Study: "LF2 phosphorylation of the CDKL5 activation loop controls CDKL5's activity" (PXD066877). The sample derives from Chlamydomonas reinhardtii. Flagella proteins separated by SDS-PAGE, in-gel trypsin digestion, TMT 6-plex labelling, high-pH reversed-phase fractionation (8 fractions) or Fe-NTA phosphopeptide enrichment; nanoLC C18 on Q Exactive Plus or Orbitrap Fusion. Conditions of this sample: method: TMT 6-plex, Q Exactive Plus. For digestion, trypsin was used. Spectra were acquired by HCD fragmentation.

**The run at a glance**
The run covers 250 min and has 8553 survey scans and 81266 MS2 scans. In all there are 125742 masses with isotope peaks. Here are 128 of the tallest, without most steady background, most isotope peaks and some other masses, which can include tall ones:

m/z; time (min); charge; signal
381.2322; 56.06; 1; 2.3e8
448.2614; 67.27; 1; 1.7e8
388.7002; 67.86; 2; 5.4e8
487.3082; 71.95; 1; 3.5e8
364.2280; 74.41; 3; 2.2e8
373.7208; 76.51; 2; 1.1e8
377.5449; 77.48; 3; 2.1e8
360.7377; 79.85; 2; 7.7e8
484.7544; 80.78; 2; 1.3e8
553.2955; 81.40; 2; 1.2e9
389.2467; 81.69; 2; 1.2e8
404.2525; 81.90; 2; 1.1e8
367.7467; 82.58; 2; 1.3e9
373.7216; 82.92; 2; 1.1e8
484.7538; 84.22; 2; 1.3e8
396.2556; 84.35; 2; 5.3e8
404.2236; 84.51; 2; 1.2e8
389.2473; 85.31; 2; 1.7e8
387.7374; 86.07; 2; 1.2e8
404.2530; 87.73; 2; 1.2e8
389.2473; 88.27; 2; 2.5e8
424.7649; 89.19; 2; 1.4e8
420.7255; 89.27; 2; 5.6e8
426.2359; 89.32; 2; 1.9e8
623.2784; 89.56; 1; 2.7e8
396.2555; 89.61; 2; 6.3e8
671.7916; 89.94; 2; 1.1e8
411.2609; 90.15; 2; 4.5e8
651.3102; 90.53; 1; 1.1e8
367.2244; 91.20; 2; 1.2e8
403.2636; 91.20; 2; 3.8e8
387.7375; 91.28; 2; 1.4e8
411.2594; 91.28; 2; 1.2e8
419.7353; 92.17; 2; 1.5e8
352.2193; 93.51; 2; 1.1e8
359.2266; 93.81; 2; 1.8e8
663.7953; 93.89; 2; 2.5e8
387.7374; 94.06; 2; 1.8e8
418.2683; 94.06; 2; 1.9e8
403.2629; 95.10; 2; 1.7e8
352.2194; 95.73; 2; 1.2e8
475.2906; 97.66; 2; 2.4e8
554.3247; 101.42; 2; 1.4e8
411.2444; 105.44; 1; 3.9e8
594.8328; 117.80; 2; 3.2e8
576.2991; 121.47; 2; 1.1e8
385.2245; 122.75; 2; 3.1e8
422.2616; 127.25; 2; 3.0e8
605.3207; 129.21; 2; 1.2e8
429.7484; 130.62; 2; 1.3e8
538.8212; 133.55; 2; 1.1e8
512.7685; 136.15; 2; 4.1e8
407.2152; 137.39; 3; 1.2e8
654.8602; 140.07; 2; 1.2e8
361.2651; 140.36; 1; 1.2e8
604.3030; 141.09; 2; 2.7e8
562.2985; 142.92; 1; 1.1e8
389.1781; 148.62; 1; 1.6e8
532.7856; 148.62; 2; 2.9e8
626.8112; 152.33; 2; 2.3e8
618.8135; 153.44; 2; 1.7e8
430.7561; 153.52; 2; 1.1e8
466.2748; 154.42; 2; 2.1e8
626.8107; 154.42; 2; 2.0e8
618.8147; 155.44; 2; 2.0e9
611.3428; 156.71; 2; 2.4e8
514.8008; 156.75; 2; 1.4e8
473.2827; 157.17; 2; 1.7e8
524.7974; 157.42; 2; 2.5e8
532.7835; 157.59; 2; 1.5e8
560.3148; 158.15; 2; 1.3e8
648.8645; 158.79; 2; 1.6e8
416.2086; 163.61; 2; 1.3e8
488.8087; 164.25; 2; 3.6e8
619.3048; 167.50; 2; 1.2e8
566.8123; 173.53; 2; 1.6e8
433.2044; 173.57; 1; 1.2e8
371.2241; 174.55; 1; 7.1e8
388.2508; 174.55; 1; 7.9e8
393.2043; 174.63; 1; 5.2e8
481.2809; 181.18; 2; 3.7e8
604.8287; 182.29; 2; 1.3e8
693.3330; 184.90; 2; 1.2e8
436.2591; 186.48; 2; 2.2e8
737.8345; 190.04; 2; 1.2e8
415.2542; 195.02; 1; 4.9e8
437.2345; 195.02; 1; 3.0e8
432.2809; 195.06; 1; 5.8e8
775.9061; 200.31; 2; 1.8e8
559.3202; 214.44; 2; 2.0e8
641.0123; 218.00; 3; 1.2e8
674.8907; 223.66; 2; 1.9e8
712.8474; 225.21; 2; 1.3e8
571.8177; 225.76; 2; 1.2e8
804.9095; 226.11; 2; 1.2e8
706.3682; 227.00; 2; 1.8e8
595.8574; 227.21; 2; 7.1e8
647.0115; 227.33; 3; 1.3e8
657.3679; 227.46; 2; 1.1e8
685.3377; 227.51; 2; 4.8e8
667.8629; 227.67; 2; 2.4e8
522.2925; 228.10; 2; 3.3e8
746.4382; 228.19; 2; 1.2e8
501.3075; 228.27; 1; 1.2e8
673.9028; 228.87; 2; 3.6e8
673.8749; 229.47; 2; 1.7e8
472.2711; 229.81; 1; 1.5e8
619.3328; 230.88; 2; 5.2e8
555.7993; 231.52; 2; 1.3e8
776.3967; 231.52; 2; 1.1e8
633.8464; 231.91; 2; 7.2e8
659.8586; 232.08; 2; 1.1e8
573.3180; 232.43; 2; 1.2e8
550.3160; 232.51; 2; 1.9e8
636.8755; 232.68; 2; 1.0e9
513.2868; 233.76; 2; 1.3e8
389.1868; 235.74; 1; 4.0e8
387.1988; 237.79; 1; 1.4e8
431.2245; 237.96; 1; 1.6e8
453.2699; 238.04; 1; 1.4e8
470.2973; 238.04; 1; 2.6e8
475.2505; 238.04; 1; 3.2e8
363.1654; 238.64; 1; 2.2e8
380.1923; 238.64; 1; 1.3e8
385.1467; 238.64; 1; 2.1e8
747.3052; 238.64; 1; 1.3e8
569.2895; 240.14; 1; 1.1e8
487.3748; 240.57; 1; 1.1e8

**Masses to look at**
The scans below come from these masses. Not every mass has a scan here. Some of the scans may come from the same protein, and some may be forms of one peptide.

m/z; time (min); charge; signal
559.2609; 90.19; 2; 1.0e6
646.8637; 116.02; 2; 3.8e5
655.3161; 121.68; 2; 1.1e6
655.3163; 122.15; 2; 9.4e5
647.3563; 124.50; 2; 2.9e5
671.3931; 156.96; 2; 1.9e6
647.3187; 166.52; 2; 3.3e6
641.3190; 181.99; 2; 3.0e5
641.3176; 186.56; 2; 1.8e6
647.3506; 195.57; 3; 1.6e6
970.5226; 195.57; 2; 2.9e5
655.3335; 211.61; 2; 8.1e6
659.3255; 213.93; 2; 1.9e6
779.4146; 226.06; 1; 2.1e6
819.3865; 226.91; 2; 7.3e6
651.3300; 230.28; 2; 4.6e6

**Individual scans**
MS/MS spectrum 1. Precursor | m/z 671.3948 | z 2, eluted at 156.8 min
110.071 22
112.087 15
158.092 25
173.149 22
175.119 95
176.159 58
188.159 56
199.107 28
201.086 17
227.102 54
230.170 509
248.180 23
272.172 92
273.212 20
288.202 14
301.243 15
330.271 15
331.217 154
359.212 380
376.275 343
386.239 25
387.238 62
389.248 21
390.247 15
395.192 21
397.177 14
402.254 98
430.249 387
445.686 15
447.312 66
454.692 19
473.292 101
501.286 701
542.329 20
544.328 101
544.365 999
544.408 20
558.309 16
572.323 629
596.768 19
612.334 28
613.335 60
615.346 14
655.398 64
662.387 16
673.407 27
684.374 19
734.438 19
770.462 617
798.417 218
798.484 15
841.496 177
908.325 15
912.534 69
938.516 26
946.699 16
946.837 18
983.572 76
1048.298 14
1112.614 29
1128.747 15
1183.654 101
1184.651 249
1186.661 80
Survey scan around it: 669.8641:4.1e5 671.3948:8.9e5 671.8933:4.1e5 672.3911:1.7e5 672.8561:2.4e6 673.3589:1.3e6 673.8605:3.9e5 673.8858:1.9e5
Candidate: (+229.16)-EAAAPEPAK(+229.16) (near certain)
Peaks accounted for: y3 (544.365); b3 (501.286); b4 (572.323); y5 (770.462); whole tag (230.170); b2 (430.249); b1 (359.212); y1 (376.275); b6 (798.417); y6 (841.496); a1 (331.217); a3 (473.292); a4 (544.328); a2 (402.254); y8 (983.572); y7 (912.534); y2 (447.312); y4-H2O (655.398); int PE (227.102); int PE-CO (199.107); y4 (673.407); int APEP (395.192); precursor-H2O++ (662.387)

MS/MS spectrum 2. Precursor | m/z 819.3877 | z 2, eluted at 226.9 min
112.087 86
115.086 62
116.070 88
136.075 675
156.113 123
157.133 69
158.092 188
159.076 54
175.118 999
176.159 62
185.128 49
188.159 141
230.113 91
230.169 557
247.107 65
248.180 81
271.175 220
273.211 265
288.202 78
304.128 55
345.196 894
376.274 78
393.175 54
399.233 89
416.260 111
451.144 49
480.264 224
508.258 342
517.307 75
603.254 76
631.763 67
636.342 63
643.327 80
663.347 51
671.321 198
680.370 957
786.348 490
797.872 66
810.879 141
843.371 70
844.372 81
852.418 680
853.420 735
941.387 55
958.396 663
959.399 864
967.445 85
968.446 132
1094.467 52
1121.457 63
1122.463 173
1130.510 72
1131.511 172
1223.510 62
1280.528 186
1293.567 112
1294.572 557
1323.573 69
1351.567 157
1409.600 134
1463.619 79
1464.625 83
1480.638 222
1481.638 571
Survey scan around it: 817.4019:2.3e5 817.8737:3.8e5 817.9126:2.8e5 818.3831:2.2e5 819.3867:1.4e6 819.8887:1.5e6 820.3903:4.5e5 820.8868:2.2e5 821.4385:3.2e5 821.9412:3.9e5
Candidate: (+229.16)-DYYDGDYTGAIR (near certain)
Peaks accounted for: y1 (175.118); y6 (680.370); b1 (345.196); y8 13C (853.420); y8 (852.418); Imm-Y (136.075); b6 (958.396); whole tag (230.169); b4 (786.348); b2 (508.258); a2 (480.264); y2-NH3 (271.175); b3 (671.321); y1-NH3 (158.092); y11 (1293.567); y4 (416.260); int TGA (230.113); y4-NH3 (399.233); Imm-R-NH3 (112.087); y9 (967.445); a3 (643.327); y2 (288.202); y5 (517.307); y10 (1130.510); b5 (843.371); int AI-CO (157.133); b7 (1121.457); int YTGA (393.175); int TG (159.076); y6-NH3 (663.347); int AI (185.128); int YDGD (451.144)

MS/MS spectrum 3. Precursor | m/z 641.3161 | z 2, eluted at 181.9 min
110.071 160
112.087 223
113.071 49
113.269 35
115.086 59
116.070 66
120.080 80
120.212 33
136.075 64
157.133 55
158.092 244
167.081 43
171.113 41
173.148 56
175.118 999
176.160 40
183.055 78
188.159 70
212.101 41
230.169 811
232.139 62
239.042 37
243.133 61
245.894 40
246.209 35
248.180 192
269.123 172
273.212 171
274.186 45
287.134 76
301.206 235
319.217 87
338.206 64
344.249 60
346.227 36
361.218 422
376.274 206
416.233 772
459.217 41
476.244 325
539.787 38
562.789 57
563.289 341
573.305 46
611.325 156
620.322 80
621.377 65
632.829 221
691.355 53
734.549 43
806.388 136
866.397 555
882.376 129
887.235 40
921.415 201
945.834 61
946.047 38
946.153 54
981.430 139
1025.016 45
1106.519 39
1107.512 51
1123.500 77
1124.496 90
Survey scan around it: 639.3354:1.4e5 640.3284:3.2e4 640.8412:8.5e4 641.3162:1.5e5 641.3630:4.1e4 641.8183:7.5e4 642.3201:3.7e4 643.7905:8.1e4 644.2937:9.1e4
Candidate: (+229.16)-ADGFADDSVR (near certain)
Peaks accounted for: y1 (175.118); whole tag (230.169); b2 (416.233); y8 (866.397); y3 (361.218); y4 (476.244); y1-NH3 (158.092); b1 (301.206); Imm-R-NH3 (112.087); b7 (921.415); a1 (273.212); y9 (981.430); b6 (806.388); b4 (620.322); Imm-F (120.080); y5-H2O++ (287.134); b5 (691.355); b9 (1107.512); y2 (274.186); y4-NH3 (459.217)

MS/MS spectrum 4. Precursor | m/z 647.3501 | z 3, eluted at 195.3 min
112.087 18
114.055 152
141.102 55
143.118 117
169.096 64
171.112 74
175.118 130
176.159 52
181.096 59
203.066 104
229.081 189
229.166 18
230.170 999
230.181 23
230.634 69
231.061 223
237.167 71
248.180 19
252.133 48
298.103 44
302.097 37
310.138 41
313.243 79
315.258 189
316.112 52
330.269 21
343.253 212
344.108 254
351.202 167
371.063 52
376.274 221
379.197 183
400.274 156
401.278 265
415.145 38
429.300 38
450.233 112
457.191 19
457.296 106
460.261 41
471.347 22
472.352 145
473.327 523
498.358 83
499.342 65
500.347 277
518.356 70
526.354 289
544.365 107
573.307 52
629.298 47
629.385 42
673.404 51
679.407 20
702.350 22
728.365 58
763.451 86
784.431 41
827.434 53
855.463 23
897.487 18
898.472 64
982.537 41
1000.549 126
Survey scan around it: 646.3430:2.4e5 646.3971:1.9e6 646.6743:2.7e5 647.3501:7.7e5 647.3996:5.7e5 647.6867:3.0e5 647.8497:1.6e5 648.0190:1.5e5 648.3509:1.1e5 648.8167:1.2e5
Candidate: (+42.01)-ADDAPAK(+229.16)PTEEAPK(+229.16) (near certain)
Peaks accounted for: whole tag (230.170); y2 (473.327); y3-H2O (526.354); b3 (344.108); y1 (376.274); b2 (229.081); b1 (114.055); y7 (1000.549); y3 (544.365); y10++ (763.451); y2++ (237.167); a3 (316.112); y4 (673.404); y7-H2O (982.537); y5-H2O (784.431); b4 (415.145); int DDA (302.097); y8++ (679.407); int PTEE (457.191)

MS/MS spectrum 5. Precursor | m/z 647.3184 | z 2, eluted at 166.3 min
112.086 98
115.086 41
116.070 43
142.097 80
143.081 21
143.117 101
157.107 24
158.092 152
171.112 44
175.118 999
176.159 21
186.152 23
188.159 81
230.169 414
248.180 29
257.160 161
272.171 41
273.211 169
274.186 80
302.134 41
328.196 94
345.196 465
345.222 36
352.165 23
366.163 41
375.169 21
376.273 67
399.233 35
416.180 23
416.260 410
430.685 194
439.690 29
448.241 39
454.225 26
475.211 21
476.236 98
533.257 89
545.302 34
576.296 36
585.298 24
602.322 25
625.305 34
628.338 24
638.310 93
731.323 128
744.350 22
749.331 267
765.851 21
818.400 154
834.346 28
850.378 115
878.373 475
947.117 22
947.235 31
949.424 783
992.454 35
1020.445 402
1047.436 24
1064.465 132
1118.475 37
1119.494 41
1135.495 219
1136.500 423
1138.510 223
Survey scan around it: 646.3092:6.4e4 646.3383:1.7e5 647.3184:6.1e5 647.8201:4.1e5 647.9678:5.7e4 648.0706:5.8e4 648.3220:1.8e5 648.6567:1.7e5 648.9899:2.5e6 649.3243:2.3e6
Candidate: (+229.16)-DMGDTEAAVR (near certain)
Peaks accounted for: y1 (175.118); b6 (878.373); b1 (345.196); whole tag (230.169); y4 (416.260); b8 (1020.445); b5 (749.331); y2-NH3 (257.160); y8 (818.400); y1-NH3 (158.092); b5-H2O (731.323); a6 (850.378); int AV-CO (143.117); b2 (476.236); Imm-R-NH3 (112.086); y3-NH3 (328.196); precursor-H2O++ (638.310); b3 (533.257); y2 (274.186); int AV (171.112); int TEA (302.134); int AA-CO (115.086); a2 (448.241); y3 (345.222); a8 (992.454); y4-NH3 (399.233); y5 (545.302); y1-H2O (157.107); y6-H2O (628.338); y7-NH3 (744.350); int AA (143.081)

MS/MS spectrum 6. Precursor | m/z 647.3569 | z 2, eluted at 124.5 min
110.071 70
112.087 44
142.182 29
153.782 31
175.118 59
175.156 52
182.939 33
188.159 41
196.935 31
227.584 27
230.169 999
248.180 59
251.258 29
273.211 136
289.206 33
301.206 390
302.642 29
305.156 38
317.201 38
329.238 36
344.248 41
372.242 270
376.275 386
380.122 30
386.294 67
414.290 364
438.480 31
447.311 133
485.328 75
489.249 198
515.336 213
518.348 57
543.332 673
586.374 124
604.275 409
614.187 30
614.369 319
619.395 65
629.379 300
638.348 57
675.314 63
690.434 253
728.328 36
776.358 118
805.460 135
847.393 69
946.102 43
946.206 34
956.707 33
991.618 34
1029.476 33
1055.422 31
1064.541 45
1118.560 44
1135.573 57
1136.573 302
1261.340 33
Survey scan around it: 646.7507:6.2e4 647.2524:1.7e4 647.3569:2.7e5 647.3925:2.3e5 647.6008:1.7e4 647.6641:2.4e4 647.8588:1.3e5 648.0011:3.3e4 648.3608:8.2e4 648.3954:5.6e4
Candidate: (+229.16)-SGDN(+0.98)ATAAK(+229.16) (near certain)
Peaks accounted for: whole tag (230.169); b4 (604.275); y1 (376.275); y5 (690.434); b3 (489.249); y6 (805.460); y2 (447.311); b6 (776.358); b7 (847.393); y4 (619.395); b5 (675.314); precursor-H2O++ (638.348); y3 (518.348); b1 (317.201); a1 (289.206)

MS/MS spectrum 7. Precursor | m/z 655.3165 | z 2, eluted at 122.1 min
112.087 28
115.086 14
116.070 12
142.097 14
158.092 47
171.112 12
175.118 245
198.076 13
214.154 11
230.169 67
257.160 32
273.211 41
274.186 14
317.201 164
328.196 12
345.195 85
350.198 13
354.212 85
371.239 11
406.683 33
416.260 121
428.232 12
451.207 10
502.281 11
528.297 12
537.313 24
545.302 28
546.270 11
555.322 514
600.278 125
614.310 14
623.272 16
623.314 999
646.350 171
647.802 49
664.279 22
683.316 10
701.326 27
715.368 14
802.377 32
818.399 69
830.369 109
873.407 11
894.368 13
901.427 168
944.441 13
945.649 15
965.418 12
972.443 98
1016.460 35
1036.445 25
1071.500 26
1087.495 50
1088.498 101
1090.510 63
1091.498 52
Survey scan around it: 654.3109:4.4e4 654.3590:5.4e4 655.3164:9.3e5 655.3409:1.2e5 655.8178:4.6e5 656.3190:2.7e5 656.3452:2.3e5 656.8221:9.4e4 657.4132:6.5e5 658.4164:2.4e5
Against scan 5, this peptide measures about 16.00 Da heavier. Shared peaks include scan 5's b1, y1, y2, y4, y5 and y8. Moved by the same mass: that scan's b6 to 894.368, b8 to 1036.445.
Candidate: (+229.16)-DM(+15.99)GDTEAAVR (near certain)
Peaks accounted for: precursor-CH4SO++ (623.314); y1 (175.118); y6 (646.350); a1 (317.201); b4-CH4SO (600.278); y4 (416.260); b6-CH4SO (830.369); b8-CH4SO (972.443); b1 (345.195); y8 (818.399); whole tag (230.169); y1-NH3 (158.092); y2-NH3 (257.160); y5 (545.302); Imm-R-NH3 (112.087); b5-CH4SO (701.326); b8 (1036.445); b4 (664.279); y2 (274.186); b6 (894.368); b2-CH4SO (428.232); y3-NH3 (328.196)

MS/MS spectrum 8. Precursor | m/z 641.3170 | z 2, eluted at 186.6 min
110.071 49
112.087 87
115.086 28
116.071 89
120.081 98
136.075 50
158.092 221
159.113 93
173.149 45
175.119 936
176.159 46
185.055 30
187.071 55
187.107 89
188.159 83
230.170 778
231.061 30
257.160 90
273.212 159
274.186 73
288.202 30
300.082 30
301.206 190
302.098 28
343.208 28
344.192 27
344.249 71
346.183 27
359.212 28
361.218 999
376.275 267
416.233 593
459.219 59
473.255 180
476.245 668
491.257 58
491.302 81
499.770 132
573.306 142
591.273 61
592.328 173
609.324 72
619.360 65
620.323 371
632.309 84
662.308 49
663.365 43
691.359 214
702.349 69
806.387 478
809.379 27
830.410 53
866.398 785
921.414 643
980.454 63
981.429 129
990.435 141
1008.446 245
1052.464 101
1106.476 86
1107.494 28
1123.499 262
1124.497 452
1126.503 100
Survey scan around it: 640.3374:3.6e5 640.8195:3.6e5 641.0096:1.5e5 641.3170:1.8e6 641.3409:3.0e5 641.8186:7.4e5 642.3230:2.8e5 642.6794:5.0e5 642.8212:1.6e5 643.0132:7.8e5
Same precursor as scan 3, but 5 min later. The peaks in common include scan 3's b6, b7, y1, y2, y3, y4, y8 and y9.
Candidate: (+229.16)-ADGFADDSVR (near certain)
Peaks accounted for: y3 (361.218); y1 (175.119); y8 (866.398); whole tag (230.170); y4 (476.245); b7 (921.414); b2 (416.233); b6 (806.387); b4 (620.323); b8 (1008.446); y1-NH3 (158.092); b5 (691.359); b1 (301.206); b3 (473.255); a4 (592.328); a1 (273.212); b8-H2O (990.435); y9 (981.429); Imm-F (120.081); int SV-CO (159.113); y2-NH3 (257.160); int SV (187.107); Imm-R-NH3 (112.087); precursor-H2O++ (632.309); y2 (274.186); a8 (980.454); y5 (591.273); y4-NH3 (459.219); int AD (187.071); y6 (662.308); a5 (663.365); int DD (231.061); y3-H2O (343.208); int ADD (302.098); y3-NH3 (344.192); y7 (809.379)

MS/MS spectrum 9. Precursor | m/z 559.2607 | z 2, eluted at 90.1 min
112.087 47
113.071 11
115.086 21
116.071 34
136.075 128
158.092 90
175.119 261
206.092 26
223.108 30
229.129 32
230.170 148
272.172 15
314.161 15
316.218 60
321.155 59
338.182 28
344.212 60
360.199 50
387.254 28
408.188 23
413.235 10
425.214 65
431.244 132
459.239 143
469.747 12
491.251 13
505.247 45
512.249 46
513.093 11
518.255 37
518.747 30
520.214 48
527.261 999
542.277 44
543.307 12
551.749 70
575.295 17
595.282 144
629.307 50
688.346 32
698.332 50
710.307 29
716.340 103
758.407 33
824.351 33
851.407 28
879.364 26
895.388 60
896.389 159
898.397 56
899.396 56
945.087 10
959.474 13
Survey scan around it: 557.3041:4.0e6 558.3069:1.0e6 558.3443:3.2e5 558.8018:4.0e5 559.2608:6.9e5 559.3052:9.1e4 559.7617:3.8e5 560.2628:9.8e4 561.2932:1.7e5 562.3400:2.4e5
Candidate: (+229.16)-NDM(+15.99)SSYR (very likely)
Peaks accounted for: precursor-CH4SO++ (527.261); y1 (175.119); whole tag (230.170); y5-CH4SO (595.282); b2 (459.239); a2 (431.244); Imm-Y (136.075); b5-CH4SO (716.340); y1-NH3 (158.092); y3 (425.214); a1 (316.218); b1 (344.212); y2-NH3 (321.155); b4-CH4SO (629.307); Imm-R-NH3 (112.087); y4 (512.249); b3-CH4SO (542.277); y6-CH4SO (710.307); y2 (338.182); y3-NH3 (408.188)

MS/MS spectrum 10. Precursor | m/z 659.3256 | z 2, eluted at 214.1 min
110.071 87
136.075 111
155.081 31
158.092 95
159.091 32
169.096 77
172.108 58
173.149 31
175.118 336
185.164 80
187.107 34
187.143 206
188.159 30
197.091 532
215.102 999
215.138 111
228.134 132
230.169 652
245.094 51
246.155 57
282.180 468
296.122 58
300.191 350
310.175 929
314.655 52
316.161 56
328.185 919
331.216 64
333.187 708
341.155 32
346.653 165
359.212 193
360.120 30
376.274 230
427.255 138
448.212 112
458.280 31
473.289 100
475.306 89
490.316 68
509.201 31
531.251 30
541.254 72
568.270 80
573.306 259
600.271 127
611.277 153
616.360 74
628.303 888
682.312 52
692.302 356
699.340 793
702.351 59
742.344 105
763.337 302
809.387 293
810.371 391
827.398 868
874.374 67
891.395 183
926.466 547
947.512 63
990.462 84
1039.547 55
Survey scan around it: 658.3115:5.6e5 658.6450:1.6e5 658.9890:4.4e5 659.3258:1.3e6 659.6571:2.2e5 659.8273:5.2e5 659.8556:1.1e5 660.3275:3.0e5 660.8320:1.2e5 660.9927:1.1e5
Candidate: (+42.01)-ATLVQAPM(+15.99)DSAR (near certain)
Peaks accounted for: b2 (215.102); b3-H2O (310.175); b3 (328.185); y6-CH4SO (628.303); y8-CH4SO (827.398); y7-CH4SO (699.340); y3 (333.187); y9-CH4SO (926.466); b2-H2O (197.091); y6 (692.302); a3 (300.191); y1 (175.118); y7 (763.337); int TL-CO (187.143); y8 (891.395); y6++ (346.653); b4 (427.255); int VQ (228.134); y4 (448.212); int TL (215.138); y1-NH3 (158.092); y9 (990.462); int AP (169.096); y8-NH3 (874.374); y2 (246.155); y3-NH3 (316.161); y10-CH4SO (1039.547); y6-CH4SO++ (314.655); int PM(+15.99) (245.094); a2 (187.107); int PM(+15.99)D (360.120); y5-CH4SO (531.251)

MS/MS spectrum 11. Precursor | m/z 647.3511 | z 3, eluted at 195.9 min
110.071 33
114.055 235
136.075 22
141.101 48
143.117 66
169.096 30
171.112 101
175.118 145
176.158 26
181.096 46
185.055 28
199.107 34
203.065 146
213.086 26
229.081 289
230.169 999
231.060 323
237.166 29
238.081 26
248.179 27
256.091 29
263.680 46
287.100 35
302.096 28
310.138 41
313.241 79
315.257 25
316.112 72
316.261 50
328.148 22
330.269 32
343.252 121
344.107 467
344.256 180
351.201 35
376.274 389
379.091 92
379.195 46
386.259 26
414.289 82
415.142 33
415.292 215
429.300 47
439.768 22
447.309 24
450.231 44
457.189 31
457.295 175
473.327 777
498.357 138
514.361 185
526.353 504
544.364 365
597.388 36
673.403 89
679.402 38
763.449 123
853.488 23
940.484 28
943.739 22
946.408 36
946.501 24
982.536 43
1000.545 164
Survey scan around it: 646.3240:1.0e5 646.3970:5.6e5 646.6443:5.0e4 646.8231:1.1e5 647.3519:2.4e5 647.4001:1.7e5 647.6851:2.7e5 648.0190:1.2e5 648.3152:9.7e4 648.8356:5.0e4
The same precursor as scan 4. The peaks in common include that scan's y1, y2, y2++, y3, y4, y7, y8++ and y10++.
Candidate: (+42.01)-ADDAPAK(+229.16)PTEEAPK(+229.16) (near certain)
Peaks accounted for: whole tag (230.169); y2 (473.327); y3-H2O (526.353); b3 (344.107); y1 (376.274); y3 (544.364); int DD (231.060); b2 (229.081); b1 (114.055); y7 (1000.545); int DD-CO (203.065); y10++ (763.449); int PT-CO (171.112); y4 (673.403); a3 (316.112); int AP-CO (141.101); int AK(+229.16) (429.300); int PT-H2O (181.096); y7-H2O (982.536); int PTE-H2O (310.138); y8++ (679.402); int APAK(+229.16) (597.388); int PT (199.107); b4 (415.142); int PTEE (457.189); int AP (169.096); y2++ (237.166); int DDA (302.096); b7 (940.484); int PAK(+229.16)PTE (853.488); int PTE (328.148)

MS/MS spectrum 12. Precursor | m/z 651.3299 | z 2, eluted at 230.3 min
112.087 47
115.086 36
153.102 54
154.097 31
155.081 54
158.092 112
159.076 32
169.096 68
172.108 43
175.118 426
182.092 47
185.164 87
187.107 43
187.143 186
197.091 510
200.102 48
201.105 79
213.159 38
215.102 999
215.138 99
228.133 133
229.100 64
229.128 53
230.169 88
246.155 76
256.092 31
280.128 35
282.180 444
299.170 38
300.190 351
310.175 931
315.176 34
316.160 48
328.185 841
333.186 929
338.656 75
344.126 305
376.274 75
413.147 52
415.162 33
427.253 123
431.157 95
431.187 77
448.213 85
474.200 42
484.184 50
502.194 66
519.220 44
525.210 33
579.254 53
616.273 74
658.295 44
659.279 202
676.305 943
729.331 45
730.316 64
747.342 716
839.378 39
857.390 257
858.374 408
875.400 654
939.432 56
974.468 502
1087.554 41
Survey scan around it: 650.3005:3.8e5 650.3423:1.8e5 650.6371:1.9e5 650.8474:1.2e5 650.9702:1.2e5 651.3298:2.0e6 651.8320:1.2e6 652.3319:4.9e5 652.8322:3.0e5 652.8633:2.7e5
Relative to scan 10, the neutral mass is about 15.99 Da lighter. The peaks in common include scan 10's b2, b3, b4, y1, y2, y3 and y4. Shifted by that mass, divided by the ion's charge: that scan's y6 to 676.305, y6++ to 338.656, y7 to 747.342, y8 to 875.400, y9 to 974.468.
Candidate: (+42.01)-ATLVQAPMDSAR (near certain)
Peaks accounted for: b2 (215.102); y6 (676.305); b3-H2O (310.175); y3 (333.186); b3 (328.185); y7 (747.342); y8 (875.400); b2-H2O (197.091); y9 (974.468); y1 (175.118); y8-NH3 (858.374); a3 (300.190); int PMD (344.126); y8-H2O (857.390); y6-NH3 (659.279); int TL-CO (187.143); int VQ (228.133); b4 (427.253); y1-NH3 (158.092); int TL (215.138); int PMDS (431.157); int LV-CO (185.164); y4 (448.213); int PM-CO (201.105); y4-NH3 (431.187); y2 (246.155); y6++ (338.656); int AP (169.096); int PMDSA (502.194); int PM (229.100); y7-NH3 (730.316); y5 (579.254); y2-NH3 (229.128); int QA (200.102); y3-NH3 (316.160); Imm-R-NH3 (112.087); y7-H2O (729.331); y6-H2O (658.295); int QA-CO (172.108); a2 (187.107); y10 (1087.554); int VQA (299.170); int LV (213.159); y3-H2O (315.176); int APMD (415.162); int SA (159.076)

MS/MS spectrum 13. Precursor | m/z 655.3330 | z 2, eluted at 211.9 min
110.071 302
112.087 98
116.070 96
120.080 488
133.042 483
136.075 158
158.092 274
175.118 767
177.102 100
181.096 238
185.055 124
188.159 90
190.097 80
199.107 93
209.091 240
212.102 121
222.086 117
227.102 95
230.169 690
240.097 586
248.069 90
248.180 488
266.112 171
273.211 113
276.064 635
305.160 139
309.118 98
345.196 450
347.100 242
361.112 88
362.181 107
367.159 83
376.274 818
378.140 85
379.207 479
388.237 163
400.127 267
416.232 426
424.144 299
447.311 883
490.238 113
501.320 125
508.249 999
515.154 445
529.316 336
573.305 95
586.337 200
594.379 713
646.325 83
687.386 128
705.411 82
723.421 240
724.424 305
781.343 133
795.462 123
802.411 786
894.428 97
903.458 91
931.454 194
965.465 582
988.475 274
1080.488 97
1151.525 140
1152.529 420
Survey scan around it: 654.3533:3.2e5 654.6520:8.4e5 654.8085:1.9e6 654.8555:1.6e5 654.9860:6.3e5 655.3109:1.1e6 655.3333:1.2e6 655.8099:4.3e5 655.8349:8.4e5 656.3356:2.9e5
Candidate: (+229.16)-DALGTDEGFR (near certain)
Peaks accounted for: y4 (508.249); b6 (802.411); y1 (175.118); whole tag (230.169); y9 (965.465); Imm-F (120.080); y3 (379.207); b1 (345.196); b2 (416.232); b3 (529.316); y1-NH3 (158.092); b8 (988.475); b4 (586.337); b7 (931.454); a2 (388.237); y2-NH3 (305.160); y7 (781.343); b5 (687.386); a3 (501.320); y4-H2O (490.238); y3-NH3 (362.181); Imm-R-NH3 (112.087); y8 (894.428); a7 (903.458); precursor-H2O++ (646.325)

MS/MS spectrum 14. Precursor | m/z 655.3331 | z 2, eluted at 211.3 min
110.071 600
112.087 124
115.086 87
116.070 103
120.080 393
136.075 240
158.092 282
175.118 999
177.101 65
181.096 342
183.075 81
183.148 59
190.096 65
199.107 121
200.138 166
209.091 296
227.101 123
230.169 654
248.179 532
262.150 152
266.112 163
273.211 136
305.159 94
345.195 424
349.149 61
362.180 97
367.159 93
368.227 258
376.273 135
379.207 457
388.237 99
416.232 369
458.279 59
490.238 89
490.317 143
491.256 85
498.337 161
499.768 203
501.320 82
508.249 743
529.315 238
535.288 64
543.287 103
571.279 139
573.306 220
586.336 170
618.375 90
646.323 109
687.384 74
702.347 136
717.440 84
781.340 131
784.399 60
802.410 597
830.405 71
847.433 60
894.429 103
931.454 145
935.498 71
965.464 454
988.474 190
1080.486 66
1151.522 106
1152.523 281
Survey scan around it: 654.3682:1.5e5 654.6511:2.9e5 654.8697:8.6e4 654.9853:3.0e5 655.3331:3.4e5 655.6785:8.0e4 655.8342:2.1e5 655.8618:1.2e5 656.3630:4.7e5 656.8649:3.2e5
The same precursor as scan 13. Recurring here: scan 13's b7, b8, y1, y3, y4, y7, y8 and y9.
Candidate: (+229.16)-DALGTDEGFR (near certain)
Peaks accounted for: y1 (175.118); y4 (508.249); whole tag (230.169); b6 (802.410); y3 (379.207); y9 (965.464); b1 (345.195); Imm-F (120.080); b2 (416.232); y1-NH3 (158.092); b3 (529.315); b8 (988.474); b4 (586.336); b7 (931.454); y7 (781.340); Imm-R-NH3 (112.087); precursor-H2O++ (646.323); y8 (894.429); a2 (388.237); y3-NH3 (362.180); y2-NH3 (305.159); y4-H2O (490.238); a3 (501.320); b5 (687.384); b6-H2O (784.399)

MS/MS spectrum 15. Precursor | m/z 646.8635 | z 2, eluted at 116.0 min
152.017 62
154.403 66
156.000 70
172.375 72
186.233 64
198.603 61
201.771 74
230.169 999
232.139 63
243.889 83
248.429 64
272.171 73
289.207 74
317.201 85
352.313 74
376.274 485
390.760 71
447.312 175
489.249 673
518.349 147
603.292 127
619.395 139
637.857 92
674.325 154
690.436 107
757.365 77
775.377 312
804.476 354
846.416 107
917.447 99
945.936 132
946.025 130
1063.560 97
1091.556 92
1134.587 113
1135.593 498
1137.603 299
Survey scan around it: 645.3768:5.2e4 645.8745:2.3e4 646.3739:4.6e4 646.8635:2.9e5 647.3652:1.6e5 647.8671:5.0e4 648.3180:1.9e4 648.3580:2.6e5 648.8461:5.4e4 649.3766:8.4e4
Against scan 6, the neutral mass is about 0.99 Da lighter. Recurring here: that scan's b1, b3, y1, y2, y3, y4 and y5. Moved by the same mass: scan 6's b4 to 603.292, b5 to 674.325, b6 to 775.377, b7 to 846.416, y6 to 804.476.
Candidate: (+229.16)-SGDNATAAK(+229.16) (near certain)
Peaks accounted for: whole tag (230.169); b3 (489.249); y1 (376.274); y6 (804.476); b6 (775.377); y2 (447.312); b5 (674.325); y3 (518.349); y4 (619.395); b4 (603.292); b7 (846.416); y5 (690.436); b8 (917.447); precursor-H2O++ (637.857); b1 (317.201); b6-H2O (757.365); a1 (289.207)

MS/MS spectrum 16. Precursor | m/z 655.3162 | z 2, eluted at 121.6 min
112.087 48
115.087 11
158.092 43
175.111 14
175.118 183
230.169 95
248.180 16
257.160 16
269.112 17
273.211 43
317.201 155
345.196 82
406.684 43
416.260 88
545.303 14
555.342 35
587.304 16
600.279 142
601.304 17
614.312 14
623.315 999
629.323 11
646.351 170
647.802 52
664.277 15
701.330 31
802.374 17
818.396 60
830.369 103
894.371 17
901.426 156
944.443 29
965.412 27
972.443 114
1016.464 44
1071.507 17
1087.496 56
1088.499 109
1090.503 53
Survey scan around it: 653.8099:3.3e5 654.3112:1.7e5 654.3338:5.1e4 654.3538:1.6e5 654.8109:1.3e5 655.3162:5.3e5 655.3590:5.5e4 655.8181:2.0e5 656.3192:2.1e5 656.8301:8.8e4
Same precursor as scan 7. The peaks in common include scan 7's b1, b4, b6, y1, y4, y5, y6 and y8.
Candidate: (+229.16)-DM(+15.99)GDTEAAVR (near certain)
Peaks accounted for: precursor-CH4SO++ (623.315); y1 (175.118); y6 (646.351); a1 (317.201); b4-CH4SO (600.279); b8-CH4SO (972.443); b6-CH4SO (830.369); whole tag (230.169); y4 (416.260); b1 (345.196); y8 (818.396); Imm-R-NH3 (112.087); y1-NH3 (158.092); b5-CH4SO (701.330); b7 (965.412); b9-CH4SO (1071.507); b6 (894.371); y2-NH3 (257.160); b4 (664.277); y5 (545.303); y6-NH3 (629.323)

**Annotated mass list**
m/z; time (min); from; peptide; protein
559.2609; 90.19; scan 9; (+229.16)-NDM(+15.99)SSYR; Heterokaryon incompatibility domain-containing protein (A0A2K3DGA6)
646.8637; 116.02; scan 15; (+229.16)-SGDNATAAK(+229.16); p44
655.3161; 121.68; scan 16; (+229.16)-DM(+15.99)GDTEAAVR; p44
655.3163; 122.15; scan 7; (+229.16)-DM(+15.99)GDTEAAVR; p44
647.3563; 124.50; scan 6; (+229.16)-SGDN(+0.98)ATAAK(+229.16); p44
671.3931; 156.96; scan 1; (+229.16)-EAAAPEPAK(+229.16); RNA helicase (A0A2K3DRJ8)
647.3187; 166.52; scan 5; (+229.16)-DMGDTEAAVR; p44
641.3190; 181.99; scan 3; (+229.16)-ADGFADDSVR; RNA helicase (A0A2K3DRJ8)
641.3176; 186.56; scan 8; (+229.16)-ADGFADDSVR; RNA helicase (A0A2K3DRJ8)
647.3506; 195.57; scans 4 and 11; (+42.01)-ADDAPAK(+229.16)PTEEAPK(+229.16); RNA helicase (A0A2K3DRJ8)
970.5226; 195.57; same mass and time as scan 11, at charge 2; (+42.01)-ADDAPAK(+229.16)PTEEAPK(+229.16); RNA helicase (A0A2K3DRJ8)
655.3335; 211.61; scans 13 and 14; (+229.16)-DALGTDEGFR; Heterokaryon incompatibility domain-containing protein (A0A2K3DGA6)
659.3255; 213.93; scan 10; (+42.01)-ATLVQAPM(+15.99)DSAR; p44
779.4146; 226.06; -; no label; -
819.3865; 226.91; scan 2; (+229.16)-DYYDGDYTGAIR; Heterokaryon incompatibility domain-containing protein (A0A2K3DGA6)
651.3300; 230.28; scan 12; (+42.01)-ATLVQAPMDSAR; p44

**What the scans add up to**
- Scans 1, 3, 4, 8 and 11: 3 peptides of RNA helicase (CHLRE_06g306850v5, A0A2K3DRJ8). These scans cover residues 2-15, 26-34 and 266-275 of its 504 residues.
- Scans 2, 9, 13 and 14: 3 peptides of Heterokaryon incompatibility domain-containing protein (CHLRE_08g358564v5, A0A2K3DGA6). These scans cover residues 182-188, 276-287 and 536-545 of its 878 residues.
- Scans 5, 6, 7, 10, 12, 15 and 16: 3 peptides of Tetratricopeptide repeat protein 29 (p44, A9ZPM1). These scans cover residues 2-13, 255-263 and 314-323 of its 423 residues.